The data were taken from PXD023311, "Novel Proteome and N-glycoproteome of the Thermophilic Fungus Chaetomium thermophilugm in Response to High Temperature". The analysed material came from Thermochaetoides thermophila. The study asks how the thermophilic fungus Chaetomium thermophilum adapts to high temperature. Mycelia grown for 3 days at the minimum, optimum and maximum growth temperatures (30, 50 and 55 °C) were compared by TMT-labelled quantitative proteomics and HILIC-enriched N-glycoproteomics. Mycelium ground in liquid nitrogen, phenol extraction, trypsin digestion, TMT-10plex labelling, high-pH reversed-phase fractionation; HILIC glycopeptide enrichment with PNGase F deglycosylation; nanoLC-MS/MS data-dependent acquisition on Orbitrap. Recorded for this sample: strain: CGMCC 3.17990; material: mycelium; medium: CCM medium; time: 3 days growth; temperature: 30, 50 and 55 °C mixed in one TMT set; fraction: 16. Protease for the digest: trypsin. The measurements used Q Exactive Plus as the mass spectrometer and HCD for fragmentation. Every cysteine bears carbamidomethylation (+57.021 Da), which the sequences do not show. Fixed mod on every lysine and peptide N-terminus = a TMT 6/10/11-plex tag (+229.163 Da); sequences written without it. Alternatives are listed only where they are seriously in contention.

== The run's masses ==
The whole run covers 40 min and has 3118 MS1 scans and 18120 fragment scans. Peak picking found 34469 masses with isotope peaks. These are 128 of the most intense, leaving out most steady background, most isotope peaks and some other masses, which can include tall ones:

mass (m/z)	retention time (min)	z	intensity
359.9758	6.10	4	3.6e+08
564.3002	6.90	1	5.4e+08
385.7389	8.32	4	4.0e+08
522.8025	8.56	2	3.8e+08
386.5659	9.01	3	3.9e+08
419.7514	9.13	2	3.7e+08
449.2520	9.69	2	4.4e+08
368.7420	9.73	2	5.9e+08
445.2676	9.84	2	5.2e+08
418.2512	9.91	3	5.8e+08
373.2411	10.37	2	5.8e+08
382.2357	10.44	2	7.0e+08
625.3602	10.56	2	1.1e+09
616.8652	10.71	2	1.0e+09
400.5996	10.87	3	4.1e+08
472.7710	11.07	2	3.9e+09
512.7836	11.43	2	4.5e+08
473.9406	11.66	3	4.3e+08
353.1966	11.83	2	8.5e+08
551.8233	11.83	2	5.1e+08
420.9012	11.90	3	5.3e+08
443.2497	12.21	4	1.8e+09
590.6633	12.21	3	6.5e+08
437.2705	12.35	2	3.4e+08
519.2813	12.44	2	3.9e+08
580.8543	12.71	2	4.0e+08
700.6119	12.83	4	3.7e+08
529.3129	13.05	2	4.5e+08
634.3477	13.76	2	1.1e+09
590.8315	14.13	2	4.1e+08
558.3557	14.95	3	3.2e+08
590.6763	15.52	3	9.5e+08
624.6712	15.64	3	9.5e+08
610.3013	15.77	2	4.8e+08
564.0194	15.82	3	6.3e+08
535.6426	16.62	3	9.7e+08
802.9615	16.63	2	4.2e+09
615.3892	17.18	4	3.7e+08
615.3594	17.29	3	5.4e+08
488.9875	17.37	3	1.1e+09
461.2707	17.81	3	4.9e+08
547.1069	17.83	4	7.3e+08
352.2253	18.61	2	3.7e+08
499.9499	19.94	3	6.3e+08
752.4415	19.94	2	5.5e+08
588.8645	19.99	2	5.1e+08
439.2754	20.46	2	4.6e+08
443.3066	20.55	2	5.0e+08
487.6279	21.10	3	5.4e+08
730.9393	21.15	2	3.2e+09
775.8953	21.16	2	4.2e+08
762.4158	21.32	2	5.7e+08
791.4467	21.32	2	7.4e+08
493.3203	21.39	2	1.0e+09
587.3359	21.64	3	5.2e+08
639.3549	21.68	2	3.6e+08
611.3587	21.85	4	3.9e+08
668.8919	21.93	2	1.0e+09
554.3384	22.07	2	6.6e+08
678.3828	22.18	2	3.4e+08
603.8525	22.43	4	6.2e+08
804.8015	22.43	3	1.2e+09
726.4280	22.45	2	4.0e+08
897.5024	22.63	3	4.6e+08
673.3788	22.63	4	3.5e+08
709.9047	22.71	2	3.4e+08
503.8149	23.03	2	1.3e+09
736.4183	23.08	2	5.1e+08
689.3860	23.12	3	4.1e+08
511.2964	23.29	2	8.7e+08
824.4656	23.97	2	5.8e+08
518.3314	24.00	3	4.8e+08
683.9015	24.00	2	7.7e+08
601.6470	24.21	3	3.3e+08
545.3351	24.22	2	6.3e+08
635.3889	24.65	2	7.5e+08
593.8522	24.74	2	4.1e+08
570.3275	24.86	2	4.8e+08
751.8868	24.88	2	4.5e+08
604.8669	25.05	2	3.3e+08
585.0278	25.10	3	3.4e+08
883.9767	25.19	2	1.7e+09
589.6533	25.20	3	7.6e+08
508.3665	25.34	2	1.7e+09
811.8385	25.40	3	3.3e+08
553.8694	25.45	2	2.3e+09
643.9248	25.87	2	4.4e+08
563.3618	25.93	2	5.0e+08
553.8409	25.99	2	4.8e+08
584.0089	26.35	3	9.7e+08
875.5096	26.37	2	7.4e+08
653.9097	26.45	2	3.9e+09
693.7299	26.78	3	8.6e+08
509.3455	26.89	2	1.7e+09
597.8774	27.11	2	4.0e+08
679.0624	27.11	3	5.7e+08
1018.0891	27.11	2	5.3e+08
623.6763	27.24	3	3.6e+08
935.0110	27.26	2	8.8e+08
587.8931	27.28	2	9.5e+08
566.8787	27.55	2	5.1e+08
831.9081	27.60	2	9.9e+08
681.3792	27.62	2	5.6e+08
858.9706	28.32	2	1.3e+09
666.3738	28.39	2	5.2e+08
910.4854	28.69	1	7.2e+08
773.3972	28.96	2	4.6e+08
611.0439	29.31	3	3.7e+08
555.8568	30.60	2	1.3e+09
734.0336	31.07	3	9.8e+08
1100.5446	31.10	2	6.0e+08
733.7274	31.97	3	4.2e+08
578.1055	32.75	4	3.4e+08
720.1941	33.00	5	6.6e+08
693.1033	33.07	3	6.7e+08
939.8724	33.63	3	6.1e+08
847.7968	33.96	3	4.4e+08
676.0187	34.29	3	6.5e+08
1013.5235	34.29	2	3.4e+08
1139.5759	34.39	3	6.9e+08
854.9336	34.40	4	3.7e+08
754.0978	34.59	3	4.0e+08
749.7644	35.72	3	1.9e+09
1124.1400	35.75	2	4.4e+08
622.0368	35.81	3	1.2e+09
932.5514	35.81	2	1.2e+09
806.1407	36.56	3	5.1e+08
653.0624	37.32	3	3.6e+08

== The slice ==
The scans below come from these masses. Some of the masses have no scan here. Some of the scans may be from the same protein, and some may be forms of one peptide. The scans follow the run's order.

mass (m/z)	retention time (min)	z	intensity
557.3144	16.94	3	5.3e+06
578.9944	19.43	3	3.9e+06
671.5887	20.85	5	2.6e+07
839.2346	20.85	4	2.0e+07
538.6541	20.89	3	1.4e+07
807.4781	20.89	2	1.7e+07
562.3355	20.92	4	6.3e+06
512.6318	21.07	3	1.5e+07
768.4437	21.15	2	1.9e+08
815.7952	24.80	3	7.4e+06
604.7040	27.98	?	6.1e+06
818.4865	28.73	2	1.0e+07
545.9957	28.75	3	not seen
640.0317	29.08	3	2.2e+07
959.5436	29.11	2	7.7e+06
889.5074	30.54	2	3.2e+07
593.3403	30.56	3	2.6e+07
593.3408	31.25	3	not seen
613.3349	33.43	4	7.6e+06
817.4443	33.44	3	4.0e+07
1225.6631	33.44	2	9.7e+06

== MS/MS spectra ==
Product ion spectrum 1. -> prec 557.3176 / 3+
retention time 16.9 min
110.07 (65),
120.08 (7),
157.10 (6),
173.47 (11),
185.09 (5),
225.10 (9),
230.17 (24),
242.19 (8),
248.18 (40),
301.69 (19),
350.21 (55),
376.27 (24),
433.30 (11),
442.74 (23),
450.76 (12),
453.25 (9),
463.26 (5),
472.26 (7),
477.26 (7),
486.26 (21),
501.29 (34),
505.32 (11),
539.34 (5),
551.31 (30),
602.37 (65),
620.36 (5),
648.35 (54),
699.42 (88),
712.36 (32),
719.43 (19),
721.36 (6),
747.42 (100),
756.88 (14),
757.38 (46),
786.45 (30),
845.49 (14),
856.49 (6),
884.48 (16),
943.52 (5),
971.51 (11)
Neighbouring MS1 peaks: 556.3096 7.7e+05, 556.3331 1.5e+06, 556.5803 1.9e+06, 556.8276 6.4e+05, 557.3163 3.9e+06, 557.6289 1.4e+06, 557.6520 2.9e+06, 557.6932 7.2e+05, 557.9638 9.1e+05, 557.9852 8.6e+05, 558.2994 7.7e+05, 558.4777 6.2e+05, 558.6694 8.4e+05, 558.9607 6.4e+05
Peaks accounted for: imm. H = 110.07, imm. F = 120.08, SP-CO internal = 157.10, SP internal = 185.09, HS internal = 225.10, whole tag = 230.17, y3++ = 301.69, y4++ = 350.21, y1+ = 376.27, b6++ = 442.74, y6-H2O++ = 453.25, b7-H2O++ = 477.26, b7++ = 486.26, b3+ = 501.29, y2+ = 505.32, precursor-H2O+++ = 551.31, y3+ = 602.37, a4+ = 620.36, b4+ = 648.35, y4+ = 699.42, a5+ = 719.43, b5+ = 747.42, y5+ = 786.45, a6+ = 856.49, b6+ = 884.48, a7+ = 943.52, b7+ = 971.51
Assignment: GVDFVHSPPQ[+0.9840]K
Conf.: 0.90

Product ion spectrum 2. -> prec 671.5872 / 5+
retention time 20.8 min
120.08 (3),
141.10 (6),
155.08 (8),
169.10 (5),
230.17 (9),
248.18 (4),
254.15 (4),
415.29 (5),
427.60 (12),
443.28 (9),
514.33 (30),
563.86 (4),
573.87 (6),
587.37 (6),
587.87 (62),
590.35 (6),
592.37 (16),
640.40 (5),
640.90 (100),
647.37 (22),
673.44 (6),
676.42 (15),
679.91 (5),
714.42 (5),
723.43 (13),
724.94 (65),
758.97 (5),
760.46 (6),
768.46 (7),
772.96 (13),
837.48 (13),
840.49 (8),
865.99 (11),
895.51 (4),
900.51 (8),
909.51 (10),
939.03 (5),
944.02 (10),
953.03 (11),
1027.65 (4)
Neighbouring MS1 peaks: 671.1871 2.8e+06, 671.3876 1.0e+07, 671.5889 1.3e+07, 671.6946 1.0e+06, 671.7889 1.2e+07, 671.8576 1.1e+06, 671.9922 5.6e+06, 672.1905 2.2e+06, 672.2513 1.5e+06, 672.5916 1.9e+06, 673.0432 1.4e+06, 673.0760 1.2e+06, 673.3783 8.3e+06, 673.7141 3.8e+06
Peaks accounted for: imm. F = 120.08, PA-CO internal = 141.10, PG internal = 155.08, PA internal = 169.10, whole tag = 230.17, PGV internal = 254.15, a3+ = 415.29, y10+++ = 427.60, b3+ = 443.28, y7++ = 514.33, y8++ = 563.86, b8++ = 587.87, b4+ = 590.35, y9++ = 592.37, y10++ = 640.90, b5+ = 647.37, y4+ = 673.44, y11++ = 676.42, b10++ = 679.91, b11-H2O++ = 714.42, b11++ = 723.43, y12++ = 724.94, b6+ = 760.46, y13++ = 768.46, b12++ = 772.96, b13++ = 837.48, y15++ = 840.49, b14++ = 865.99, b15-H2O++ = 900.51, b15++ = 909.51, b16-H2O++ = 944.02, b16++ = 953.03, y7+ = 1027.65
Assignment: AAAFGIGKPSSVEGSSPAPGVPTRPSLK picked at isotope +1
Conf.: 0.99

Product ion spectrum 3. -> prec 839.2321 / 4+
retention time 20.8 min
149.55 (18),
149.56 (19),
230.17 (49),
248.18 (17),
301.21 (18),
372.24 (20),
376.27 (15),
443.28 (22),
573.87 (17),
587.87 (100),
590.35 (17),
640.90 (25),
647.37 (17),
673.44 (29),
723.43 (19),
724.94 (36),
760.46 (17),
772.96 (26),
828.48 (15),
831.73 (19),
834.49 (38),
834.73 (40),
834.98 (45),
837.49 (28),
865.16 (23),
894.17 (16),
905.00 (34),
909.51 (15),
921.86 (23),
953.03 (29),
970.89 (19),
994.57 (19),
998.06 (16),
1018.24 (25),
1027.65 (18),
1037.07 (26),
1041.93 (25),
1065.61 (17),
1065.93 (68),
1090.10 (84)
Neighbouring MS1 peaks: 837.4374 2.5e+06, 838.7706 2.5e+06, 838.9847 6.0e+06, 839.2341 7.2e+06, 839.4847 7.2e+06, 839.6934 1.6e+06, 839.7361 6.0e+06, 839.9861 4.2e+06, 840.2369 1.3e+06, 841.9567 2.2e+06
Peaks accounted for: whole tag = 230.17, b1+ = 301.21, b2+ = 372.24, y1+ = 376.27, b3+ = 443.28, b8++ = 587.87, b4+ = 590.35, y10++ = 640.90, b5+ = 647.37, y4+ = 673.44, b11++ = 723.43, y12++ = 724.94, b6+ = 760.46, b12++ = 772.96, b13-H2O++ = 828.48, precursor-H2O++++ = 834.49, precursor-NH3++++ = 834.73, precursor-NH3++++ isotope = 834.98, b13++ = 837.49, y22+++ = 865.16, b24+++ = 894.17, y16++ = 905.00, b15++ = 909.51, y24+++ = 921.86, b16++ = 953.03, y25+++ = 970.89, y26+++ = 994.57, y18++ = 998.06, y27+++ = 1018.24, y7+ = 1027.65, b18++ = 1037.07, y20++ = 1090.10
Assignment: AAAFGIGKPSSVEGSSPAPGVPTRPSLK picked at isotope +1
Conf.: 0.99

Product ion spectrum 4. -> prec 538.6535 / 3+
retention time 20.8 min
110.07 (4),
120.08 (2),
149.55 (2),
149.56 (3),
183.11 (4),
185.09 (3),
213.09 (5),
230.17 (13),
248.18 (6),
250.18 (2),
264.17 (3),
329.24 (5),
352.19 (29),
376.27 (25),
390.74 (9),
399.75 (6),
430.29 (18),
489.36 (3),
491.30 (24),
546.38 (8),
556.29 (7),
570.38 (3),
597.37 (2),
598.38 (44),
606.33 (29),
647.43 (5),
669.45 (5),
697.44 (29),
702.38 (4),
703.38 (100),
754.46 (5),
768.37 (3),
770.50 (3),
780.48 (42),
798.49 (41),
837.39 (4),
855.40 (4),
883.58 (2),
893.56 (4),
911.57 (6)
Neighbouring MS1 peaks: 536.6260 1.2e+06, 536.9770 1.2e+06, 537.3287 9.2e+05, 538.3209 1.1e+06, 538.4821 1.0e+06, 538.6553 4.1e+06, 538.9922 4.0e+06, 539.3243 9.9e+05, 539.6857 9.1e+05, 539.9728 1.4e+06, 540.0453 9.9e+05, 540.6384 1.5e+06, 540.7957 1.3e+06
Peaks accounted for: PD-CO internal = 185.09, PD internal = 213.09, whole tag = 230.17, b1+ = 329.24, y4++ = 352.19, y1+ = 376.27, b2+ = 430.29, y2+ = 491.30, a4+ = 570.38, b4+ = 598.38, y3+ = 606.33, a5+ = 669.45, b5+ = 697.44, y4+ = 703.38, a6+ = 770.50, b6-H2O+ = 780.48, b6+ = 798.49, a7+ = 883.58, b7-H2O+ = 893.56, b7+ = 911.57
Assignment: VTPAVTIPDDK
Conf.: 0.99

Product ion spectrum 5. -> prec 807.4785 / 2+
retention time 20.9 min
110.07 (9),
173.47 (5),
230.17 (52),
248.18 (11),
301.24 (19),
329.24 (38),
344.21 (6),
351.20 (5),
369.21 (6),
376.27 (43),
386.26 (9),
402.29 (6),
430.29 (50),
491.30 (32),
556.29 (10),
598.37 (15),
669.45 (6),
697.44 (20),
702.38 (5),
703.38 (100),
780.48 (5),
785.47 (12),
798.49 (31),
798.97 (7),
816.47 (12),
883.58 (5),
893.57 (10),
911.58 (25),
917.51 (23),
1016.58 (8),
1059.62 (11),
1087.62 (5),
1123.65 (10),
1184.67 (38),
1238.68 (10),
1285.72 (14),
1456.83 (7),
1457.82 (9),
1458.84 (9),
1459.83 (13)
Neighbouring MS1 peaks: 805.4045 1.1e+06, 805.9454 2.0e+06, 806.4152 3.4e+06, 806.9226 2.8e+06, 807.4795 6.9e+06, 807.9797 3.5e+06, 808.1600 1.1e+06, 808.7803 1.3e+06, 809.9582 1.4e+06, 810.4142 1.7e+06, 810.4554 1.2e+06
Same neutral mass as scan 4, in a different charge state and at about the same time. Shared peaks include scan 4's b2+, b4+, b5+, b6+, b7+, y1+, y2+ and y4+.
Peaks accounted for: whole tag = 230.17, a1+ = 301.24, b1+ = 329.24, TPAV internal = 369.21, y1+ = 376.27, a2+ = 402.29, b2+ = 430.29, y2+ = 491.30, b4+ = 598.37, a5+ = 669.45, b5+ = 697.44, y4+ = 703.38, b6-H2O+ = 780.48, b6+ = 798.49, y5+ = 816.47, a7+ = 883.58, b7-H2O+ = 893.57, b7+ = 911.58, y6+ = 917.51, y7+ = 1016.58, y8+ = 1087.62, b9+ = 1123.65, y9+ = 1184.67, b10+ = 1238.68, y10+ = 1285.72
Assignment: VTPAVTIPDDK
Conf.: 0.99

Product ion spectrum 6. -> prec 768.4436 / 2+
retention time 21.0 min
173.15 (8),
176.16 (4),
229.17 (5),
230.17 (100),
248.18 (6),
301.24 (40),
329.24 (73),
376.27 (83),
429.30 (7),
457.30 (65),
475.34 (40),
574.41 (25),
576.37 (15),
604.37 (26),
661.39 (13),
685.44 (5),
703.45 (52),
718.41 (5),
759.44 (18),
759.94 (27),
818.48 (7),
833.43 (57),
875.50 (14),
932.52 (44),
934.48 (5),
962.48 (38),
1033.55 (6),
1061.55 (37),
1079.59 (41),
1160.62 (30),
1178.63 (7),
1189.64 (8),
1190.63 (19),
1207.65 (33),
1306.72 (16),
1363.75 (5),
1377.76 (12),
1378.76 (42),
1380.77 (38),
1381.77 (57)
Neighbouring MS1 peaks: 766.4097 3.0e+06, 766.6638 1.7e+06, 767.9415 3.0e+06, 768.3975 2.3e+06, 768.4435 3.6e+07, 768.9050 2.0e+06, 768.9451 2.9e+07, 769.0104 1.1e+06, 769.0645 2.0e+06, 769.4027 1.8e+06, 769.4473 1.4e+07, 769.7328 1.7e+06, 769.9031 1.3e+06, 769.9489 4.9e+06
Peaks accounted for: whole tag = 230.17, a1+ = 301.24, b1+ = 329.24, y1+ = 376.27, a2+ = 429.30, b2+ = 457.30, y2+ = 475.34, y3+ = 574.41, a3+ = 576.37, b3+ = 604.37, b4+ = 661.39, y4-H2O+ = 685.44, y4+ = 703.45, b5+ = 718.41, precursor-H2O++ = 759.44, precursor-NH3++ = 759.94, y5+ = 818.48, b6+ = 833.43, y6+ = 875.50, y7+ = 932.52, a7+ = 934.48, b7+ = 962.48, a8+ = 1033.55, b8+ = 1061.55, y8+ = 1079.59, b9+ = 1160.62, y9-H2O+ = 1189.64, y9-NH3+ = 1190.63, y9+ = 1207.65
Assignment: VQFGGDEVVK
Conf.: 0.99

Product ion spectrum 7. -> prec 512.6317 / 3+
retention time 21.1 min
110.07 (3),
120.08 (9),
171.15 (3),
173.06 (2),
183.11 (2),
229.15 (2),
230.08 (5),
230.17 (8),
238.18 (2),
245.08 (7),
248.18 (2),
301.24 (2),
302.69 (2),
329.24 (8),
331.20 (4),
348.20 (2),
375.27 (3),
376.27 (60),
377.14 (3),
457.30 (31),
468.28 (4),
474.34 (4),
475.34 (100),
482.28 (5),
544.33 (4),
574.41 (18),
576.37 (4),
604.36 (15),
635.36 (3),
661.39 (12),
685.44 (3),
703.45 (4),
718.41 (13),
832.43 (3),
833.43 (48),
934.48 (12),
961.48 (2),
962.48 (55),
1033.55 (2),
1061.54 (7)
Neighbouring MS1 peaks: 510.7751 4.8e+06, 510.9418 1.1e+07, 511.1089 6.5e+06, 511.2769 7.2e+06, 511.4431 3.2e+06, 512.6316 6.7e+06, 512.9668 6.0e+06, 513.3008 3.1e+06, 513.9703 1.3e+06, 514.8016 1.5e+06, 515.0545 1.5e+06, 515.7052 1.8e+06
The same neutral mass as scan 6, in a different charge state and at about the same time. The peaks in common include scan 6's b5+, b6+, b7+, b8+, y1+, y2+, y3+ and y4+.
Peaks accounted for: imm. F = 120.08, GD internal = 173.06, GGD internal = 230.08, whole tag = 230.17, y2++ = 238.18, DE internal = 245.08, a1+ = 301.24, b1+ = 329.24, y1+ = 376.27, FGGD internal = 377.14, b2+ = 457.30, y2+ = 475.34, y3+ = 574.41, a3+ = 576.37, b3+ = 604.36, b4+ = 661.39, y4-H2O+ = 685.44, y4+ = 703.45, b5+ = 718.41, b6+ = 833.43, a7+ = 934.48, b7+ = 962.48, a8+ = 1033.55, b8+ = 1061.54
Assignment: VQFGGDEVVK
Conf.: 0.99

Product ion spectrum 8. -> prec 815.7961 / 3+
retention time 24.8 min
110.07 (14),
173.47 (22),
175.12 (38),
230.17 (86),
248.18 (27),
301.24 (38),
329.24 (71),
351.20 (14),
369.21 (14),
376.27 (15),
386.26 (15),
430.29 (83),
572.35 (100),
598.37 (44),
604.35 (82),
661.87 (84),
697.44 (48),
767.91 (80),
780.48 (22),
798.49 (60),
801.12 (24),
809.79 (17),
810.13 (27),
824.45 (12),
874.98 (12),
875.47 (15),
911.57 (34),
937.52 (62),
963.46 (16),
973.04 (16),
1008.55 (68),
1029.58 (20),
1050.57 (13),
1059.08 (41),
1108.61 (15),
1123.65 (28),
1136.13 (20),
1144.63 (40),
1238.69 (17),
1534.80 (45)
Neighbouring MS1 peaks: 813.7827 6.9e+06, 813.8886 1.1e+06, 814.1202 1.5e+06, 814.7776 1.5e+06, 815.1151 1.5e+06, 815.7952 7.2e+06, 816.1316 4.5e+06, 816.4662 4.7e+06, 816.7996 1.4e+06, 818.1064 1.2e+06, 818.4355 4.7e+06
Compared with scan 5, this peptide measures about 831.42 Da heavier. Recurring here: scan 5's b1+, b2+, b4+, b5+, b6+, b7+, b9+ and b10+. Shifted by that mass: that scan's y4+ to 1534.80 (y11+ here).
Peaks accounted for: y1+ = 175.12, whole tag = 230.17, a1+ = 301.24, b1+ = 329.24, TPAV internal = 369.21, b2+ = 430.29, y5+ = 572.35, b4+ = 598.37, y8++ = 604.35, y9++ = 661.87, b5+ = 697.44, y11++ = 767.91, b6-H2O+ = 780.48, b6+ = 798.49, precursor-H2O+++ = 809.79, precursor-NH3+++ = 810.13, y12++ = 824.45, y13++ = 874.98, y13++ isotope = 875.47, b7+ = 911.57, b13++ = 937.52, PDDKYD internal = 963.46, b14++ = 973.04, y16++ = 1008.55, b15++ = 1029.58, y17-NH3++ = 1050.57, y17++ = 1059.08, b9+ = 1123.65, b17++ = 1136.13, b10+ = 1238.69, y11+ = 1534.80
Assignment: VTPAVTIPDDKYDALVNR
Conf.: 0.99

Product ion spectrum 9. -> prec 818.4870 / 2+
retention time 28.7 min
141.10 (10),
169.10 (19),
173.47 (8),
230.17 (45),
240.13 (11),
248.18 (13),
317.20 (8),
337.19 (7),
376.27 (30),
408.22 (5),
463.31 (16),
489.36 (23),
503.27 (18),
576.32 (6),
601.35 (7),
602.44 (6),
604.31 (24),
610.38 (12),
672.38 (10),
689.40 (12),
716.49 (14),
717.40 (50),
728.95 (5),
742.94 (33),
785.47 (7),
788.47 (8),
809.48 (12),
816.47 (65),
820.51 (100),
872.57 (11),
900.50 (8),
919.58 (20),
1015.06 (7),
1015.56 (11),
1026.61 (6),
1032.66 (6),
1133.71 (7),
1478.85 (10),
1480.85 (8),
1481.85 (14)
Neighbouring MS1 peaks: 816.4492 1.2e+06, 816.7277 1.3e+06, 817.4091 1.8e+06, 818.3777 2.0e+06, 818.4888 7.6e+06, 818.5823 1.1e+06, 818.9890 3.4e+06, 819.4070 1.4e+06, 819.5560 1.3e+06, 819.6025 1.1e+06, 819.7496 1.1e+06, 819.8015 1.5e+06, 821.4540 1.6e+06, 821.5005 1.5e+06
Peaks accounted for: whole tag = 230.17, b1+ = 317.20, y1+ = 376.27, y2+ = 463.31, b3+ = 503.27, a4+ = 576.32, b4+ = 604.31, y3+ = 610.38, a5+ = 689.40, b5+ = 717.40, a6+ = 788.47, precursor-H2O++ = 809.48, b6+ = 816.47, y5+ = 820.51, y6+ = 919.58, b8+ = 1026.61, y7+ = 1032.66, y8+ = 1133.71
Assignment: SGETIVPLFSK
Conf.: 0.99

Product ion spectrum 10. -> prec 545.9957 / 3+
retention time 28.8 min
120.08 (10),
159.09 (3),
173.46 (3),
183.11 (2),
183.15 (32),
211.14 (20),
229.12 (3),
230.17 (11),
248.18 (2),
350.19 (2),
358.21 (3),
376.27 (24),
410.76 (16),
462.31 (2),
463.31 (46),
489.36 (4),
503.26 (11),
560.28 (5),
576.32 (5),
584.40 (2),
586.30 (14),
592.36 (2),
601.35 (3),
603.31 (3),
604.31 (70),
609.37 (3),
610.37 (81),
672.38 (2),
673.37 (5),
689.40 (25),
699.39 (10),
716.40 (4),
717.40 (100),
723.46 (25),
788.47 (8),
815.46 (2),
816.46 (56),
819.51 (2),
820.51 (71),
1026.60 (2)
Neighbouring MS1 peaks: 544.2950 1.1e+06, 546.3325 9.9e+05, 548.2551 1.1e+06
The same neutral mass as scan 9, in a different charge state and at about the same time. The peaks in common include that scan's b4+, b5+, b6+, b8+, y1+, y2+, y3+ and y5+.
Peaks accounted for: imm. F = 120.08, PL-CO internal = 183.15, PL internal = 211.14, whole tag = 230.17, PLF internal = 358.21, y1+ = 376.27, y5++ = 410.76, y2+ = 463.31, b3+ = 503.26, a4+ = 576.32, b4-H2O+ = 586.30, y3-H2O+ = 592.36, b4+ = 604.31, y3+ = 610.37, a5+ = 689.40, b5-H2O+ = 699.39, b5+ = 717.40, y4+ = 723.46, a6+ = 788.47, b6+ = 816.46, y5+ = 820.51, b8+ = 1026.60
Assignment: SGETIVPLFSK
Conf.: 0.99

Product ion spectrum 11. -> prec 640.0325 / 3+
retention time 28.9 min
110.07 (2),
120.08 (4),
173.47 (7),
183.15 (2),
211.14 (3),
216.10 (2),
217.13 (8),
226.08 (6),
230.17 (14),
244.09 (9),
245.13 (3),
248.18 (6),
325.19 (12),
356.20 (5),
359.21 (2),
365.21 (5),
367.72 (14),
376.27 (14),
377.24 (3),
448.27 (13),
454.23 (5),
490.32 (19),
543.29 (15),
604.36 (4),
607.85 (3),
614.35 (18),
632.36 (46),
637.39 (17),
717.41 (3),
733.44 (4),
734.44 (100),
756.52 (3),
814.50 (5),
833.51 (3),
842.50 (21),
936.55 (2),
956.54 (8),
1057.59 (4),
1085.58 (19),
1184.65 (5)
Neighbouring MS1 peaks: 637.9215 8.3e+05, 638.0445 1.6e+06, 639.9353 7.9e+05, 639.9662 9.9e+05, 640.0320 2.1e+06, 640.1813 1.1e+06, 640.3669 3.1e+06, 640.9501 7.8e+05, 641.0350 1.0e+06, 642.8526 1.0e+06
Peaks accounted for: imm. F = 120.08, PL-CO internal = 183.15, PL internal = 211.14, NE-CO internal = 216.10, PF-CO internal = 217.13, NE-H2O internal = 226.08, whole tag = 230.17, NE internal = 244.09, PF internal = 245.13, PLN internal = 325.19, y4-NH3++ = 359.21, y4++ = 367.72, y1+ = 376.27, b1+ = 377.24, b2+ = 448.27, PLNE internal = 454.23, y2+ = 490.32, a4+ = 604.36, b4-H2O+ = 614.35, b4+ = 632.36, y3+ = 637.39, y4-NH3+ = 717.41, y4+ = 734.44, a6+ = 814.50, y5+ = 833.51, b6+ = 842.50, b7+ = 956.54, a8+ = 1057.59, b8+ = 1085.58, b9+ = 1184.65
Assignment: FAPSPLNEVPFNK
Conf.: 0.99

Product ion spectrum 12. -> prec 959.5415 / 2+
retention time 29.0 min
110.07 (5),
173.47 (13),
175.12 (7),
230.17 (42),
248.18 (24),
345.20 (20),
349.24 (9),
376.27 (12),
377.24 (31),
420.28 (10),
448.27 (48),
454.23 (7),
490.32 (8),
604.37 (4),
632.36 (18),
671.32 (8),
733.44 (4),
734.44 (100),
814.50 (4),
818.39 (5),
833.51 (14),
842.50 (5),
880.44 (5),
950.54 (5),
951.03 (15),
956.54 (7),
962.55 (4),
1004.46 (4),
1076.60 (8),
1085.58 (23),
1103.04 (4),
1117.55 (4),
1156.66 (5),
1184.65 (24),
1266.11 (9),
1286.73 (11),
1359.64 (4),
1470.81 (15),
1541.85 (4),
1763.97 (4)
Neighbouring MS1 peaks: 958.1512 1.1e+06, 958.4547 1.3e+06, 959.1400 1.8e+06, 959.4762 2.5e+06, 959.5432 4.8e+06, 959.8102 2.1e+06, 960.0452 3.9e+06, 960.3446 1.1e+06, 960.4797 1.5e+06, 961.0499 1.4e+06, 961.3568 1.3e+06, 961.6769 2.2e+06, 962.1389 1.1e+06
The same neutral mass as scan 11, in a different charge state and at about the same time. Recurring here: that scan's b6+, b7+, b8+, b9+, y1+, y2+, y4+ and y5+.
Peaks accounted for: whole tag = 230.17, a1+ = 349.24, y1+ = 376.27, b1+ = 377.24, a2+ = 420.28, b2+ = 448.27, PLNE internal = 454.23, y2+ = 490.32, a4+ = 604.37, b4+ = 632.36, y4+ = 734.44, a6+ = 814.50, y5+ = 833.51, b6+ = 842.50, precursor-H2O++ = 950.54, precursor-NH3++ = 951.03, b7+ = 956.54, y6+ = 962.55, y7+ = 1076.60, b8+ = 1085.58, a9+ = 1156.66, b9+ = 1184.65, y9+ = 1286.73, y11+ = 1470.81, y12+ = 1541.85
Assignment: FAPSPLNEVPFNK
Conf.: 0.99

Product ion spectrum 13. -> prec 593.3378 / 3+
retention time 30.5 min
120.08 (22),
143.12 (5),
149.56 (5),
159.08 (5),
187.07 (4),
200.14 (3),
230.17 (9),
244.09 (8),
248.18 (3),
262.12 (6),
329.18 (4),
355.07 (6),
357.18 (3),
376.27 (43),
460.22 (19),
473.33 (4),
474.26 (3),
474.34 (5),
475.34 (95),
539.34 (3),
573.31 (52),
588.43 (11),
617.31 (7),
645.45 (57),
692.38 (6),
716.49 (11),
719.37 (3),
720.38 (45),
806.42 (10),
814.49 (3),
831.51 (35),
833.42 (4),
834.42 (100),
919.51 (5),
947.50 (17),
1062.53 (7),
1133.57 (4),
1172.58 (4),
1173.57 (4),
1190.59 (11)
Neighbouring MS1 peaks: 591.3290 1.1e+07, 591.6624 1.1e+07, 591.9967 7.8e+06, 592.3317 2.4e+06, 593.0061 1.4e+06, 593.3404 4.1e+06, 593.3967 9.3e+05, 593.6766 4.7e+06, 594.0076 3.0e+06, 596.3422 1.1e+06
Peaks accounted for: imm. F = 120.08, N[+0.9840]A-CO internal = 159.08, N[+0.9840]A internal = 187.07, whole tag = 230.17, N[+0.9840]AG internal = 244.09, FN internal = 262.12, IN[+0.9840]AG internal = 357.18, y1+ = 376.27, b2+ = 460.22, y2+ = 475.34, b3+ = 573.31, y3+ = 588.43, y4+ = 645.45, a4+ = 692.38, y5+ = 716.49, b4+ = 720.38, a5+ = 806.42, y6-NH3+ = 814.49, y6+ = 831.51, b5+ = 834.42, a6+ = 919.51, b6+ = 947.50, b7+ = 1062.53, b8+ = 1133.57, b9-H2O+ = 1172.58, b9-NH3+ = 1173.57, b9+ = 1190.59
Assignment: DDLFNIN[+0.9840]AGIVK
Conf.: 0.99

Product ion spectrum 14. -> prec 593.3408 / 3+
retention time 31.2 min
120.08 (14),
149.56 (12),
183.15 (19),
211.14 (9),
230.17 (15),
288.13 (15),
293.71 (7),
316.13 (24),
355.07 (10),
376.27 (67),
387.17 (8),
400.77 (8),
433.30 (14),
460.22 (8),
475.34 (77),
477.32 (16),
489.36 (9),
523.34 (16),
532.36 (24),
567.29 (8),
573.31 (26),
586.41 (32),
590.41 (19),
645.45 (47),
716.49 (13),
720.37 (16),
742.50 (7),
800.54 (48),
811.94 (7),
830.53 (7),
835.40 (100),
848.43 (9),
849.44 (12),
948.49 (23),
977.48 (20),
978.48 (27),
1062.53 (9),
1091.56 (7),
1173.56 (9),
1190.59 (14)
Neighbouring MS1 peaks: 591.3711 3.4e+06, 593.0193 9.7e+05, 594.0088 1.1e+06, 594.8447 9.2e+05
The same precursor as scan 13. A modification may sit on another residue here, which would move the fragments between the two sites. The peaks in common include that scan's b3+, b4+, b7+, b9+, y1+, y2+, y4+ and y5+.
Peaks accounted for: imm. F = 120.08, whole tag = 230.17, y1+ = 376.27, b2+ = 460.22, y2+ = 475.34, b3+ = 573.31, y4+ = 645.45, y5+ = 716.49, b4+ = 720.37, y6+ = 830.53, b5+ = 835.40, b6+ = 948.49, b7+ = 1062.53, b9-NH3+ = 1173.56, b9+ = 1190.59
Assignment: DDLFN[+0.9840]INAGIVK
Conf.: 0.99

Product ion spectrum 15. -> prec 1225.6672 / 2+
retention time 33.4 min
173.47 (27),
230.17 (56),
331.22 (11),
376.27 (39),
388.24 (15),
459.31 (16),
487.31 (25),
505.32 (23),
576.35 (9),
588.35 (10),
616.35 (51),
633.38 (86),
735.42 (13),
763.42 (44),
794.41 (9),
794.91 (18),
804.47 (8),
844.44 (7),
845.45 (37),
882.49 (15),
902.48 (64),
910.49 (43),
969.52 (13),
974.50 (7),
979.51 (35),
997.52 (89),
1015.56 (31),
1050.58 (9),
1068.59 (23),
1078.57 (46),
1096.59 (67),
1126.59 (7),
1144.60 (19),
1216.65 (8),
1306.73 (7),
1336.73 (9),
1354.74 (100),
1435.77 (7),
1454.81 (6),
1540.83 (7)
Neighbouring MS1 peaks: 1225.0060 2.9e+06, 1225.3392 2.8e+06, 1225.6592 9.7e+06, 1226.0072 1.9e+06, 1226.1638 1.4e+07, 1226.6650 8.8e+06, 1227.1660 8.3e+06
Peaks accounted for: whole tag = 230.17, b1+ = 331.22, y1+ = 376.27, b2+ = 388.24, a3+ = 459.31, b3+ = 487.31, y2+ = 505.32, y3+ = 576.35, a4+ = 588.35, b4+ = 616.35, y4+ = 633.38, a5+ = 735.42, b5+ = 763.42, y6+ = 845.45, a6+ = 882.49, y7+ = 902.48, b6+ = 910.49, a7+ = 969.52, b7-H2O+ = 979.51, b7+ = 997.52, y8+ = 1015.56, a8+ = 1068.59, b8-H2O+ = 1078.57, b8+ = 1096.59, y9-H2O+ = 1126.59, y9+ = 1144.60, precursor-H2O++ = 1216.65, b10+ = 1306.73, y11-H2O+ = 1336.73, y11+ = 1354.74, b11+ = 1435.77, y13+ = 1540.83
Assignment: TGVEFFSVPIELGPN[+0.9840]GAEK
Conf.: 0.98

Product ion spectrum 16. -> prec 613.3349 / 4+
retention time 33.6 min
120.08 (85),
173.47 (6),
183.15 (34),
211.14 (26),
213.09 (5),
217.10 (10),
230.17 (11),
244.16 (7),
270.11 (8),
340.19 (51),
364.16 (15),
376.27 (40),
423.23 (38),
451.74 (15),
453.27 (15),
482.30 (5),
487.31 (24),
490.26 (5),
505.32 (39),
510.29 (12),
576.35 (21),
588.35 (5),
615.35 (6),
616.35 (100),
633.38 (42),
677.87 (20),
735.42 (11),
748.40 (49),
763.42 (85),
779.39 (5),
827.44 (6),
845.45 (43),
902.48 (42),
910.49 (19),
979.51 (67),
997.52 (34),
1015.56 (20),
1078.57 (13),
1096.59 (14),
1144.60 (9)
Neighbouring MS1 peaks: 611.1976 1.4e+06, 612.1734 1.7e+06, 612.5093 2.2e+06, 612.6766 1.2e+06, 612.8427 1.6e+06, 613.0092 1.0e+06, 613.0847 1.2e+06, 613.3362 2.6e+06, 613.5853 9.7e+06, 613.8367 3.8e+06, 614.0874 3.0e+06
Same neutral mass as scan 15, at another charge and at about the same time. The peaks in common include that scan's y1+, y2+, y3+, y4+, y6+, y7+, y8+ and y9+.
Peaks accounted for: imm. F = 120.08, PI-CO internal = 183.15, PI internal = 211.14, PN[+0.9840] internal = 213.09, whole tag = 230.17, y2-H2O++ = 244.16, GPN[+0.9840] internal = 270.11, PIE internal = 340.19, y1+ = 376.27, y6++ = 423.23, y7++ = 451.74, PIEL internal = 453.27, b3+ = 487.31, y2+ = 505.32, PIELG internal = 510.29, y3+ = 576.35, a4+ = 588.35, b4+ = 616.35, y4+ = 633.38, y11++ = 677.87, a5+ = 735.42, y5+ = 748.40, b5+ = 763.42, y6-H2O+ = 827.44, y6+ = 845.45, y7+ = 902.48, b6+ = 910.49, b7-H2O+ = 979.51, b7+ = 997.52, y8+ = 1015.56, b8-H2O+ = 1078.57, b8+ = 1096.59, y9+ = 1144.60
Assignment: TGVEFFSVPIELGPN[+0.9840]GAEK
Conf.: 0.99

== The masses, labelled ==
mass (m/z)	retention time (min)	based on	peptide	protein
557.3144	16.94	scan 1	GVDFVHSPPQ[+0.9840]K	Malate dehydrogenase (G0SHJ7)
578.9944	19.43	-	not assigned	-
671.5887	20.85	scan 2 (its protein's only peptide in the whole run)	AAAFGIGKPSSVEGSSPAPGVPTRPSLK picked at isotope +1	Altered inheritance of mitochondria protein 21 (G0SAM1) (rests on one peptide)
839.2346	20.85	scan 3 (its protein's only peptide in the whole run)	AAAFGIGKPSSVEGSSPAPGVPTRPSLK picked at isotope +1	Altered inheritance of mitochondria protein 21 (G0SAM1) (rests on one peptide)
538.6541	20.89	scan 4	VTPAVTIPDDK	Malate dehydrogenase (G0SHJ7)
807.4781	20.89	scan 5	VTPAVTIPDDK	Malate dehydrogenase (G0SHJ7)
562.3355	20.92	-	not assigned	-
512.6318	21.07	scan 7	VQFGGDEVVK	Malate dehydrogenase (G0SHJ7)
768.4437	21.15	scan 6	VQFGGDEVVK	Malate dehydrogenase (G0SHJ7)
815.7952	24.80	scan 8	VTPAVTIPDDKYDALVNR	Malate dehydrogenase (G0SHJ7)
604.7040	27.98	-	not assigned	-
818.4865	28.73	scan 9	SGETIVPLFSK	Malate dehydrogenase (G0SHJ7)
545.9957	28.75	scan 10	SGETIVPLFSK	Malate dehydrogenase (G0SHJ7)
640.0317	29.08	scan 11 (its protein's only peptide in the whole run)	FAPSPLNEVPFNK	Altered inheritance of mitochondria protein 21 (G0SAM1) (rests on one peptide)
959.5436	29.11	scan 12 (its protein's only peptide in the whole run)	FAPSPLNEVPFNK	Altered inheritance of mitochondria protein 21 (G0SAM1) (rests on one peptide)
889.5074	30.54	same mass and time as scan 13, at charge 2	DDLFNIN[+0.9840]AGIVK	Malate dehydrogenase (G0SHJ7)
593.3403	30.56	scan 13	DDLFNIN[+0.9840]AGIVK	Malate dehydrogenase (G0SHJ7)
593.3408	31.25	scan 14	DDLFN[+0.9840]INAGIVK	Malate dehydrogenase (G0SHJ7)
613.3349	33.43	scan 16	TGVEFFSVPIELGPN[+0.9840]GAEK	Malate dehydrogenase (G0SHJ7)
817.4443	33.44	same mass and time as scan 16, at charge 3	TGVEFFSVPIELGPN[+0.9840]GAEK	Malate dehydrogenase (G0SHJ7)
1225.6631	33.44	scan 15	TGVEFFSVPIELGPN[+0.9840]GAEK	Malate dehydrogenase (G0SHJ7)

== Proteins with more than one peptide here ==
- Scans 1, 4, 5, 6, 7, 8, 9, 10, 13, 14, 15 and 16: 7 peptides of Malate dehydrogenase (CTHT_0070260, G0SHJ7, Chaetomium thermophilum). These scans cover residues 89-100, 180-218, 272-290 and 320-330 of its 330 residues.
- Scans 2, 3, 11 and 12: 2 peptides of Altered inheritance of mitochondria protein 21 (CTHT_0042770, G0SAM1, Chaetomium thermophilum). These scans cover residues 46-58 and 145-172 of its 936 residues.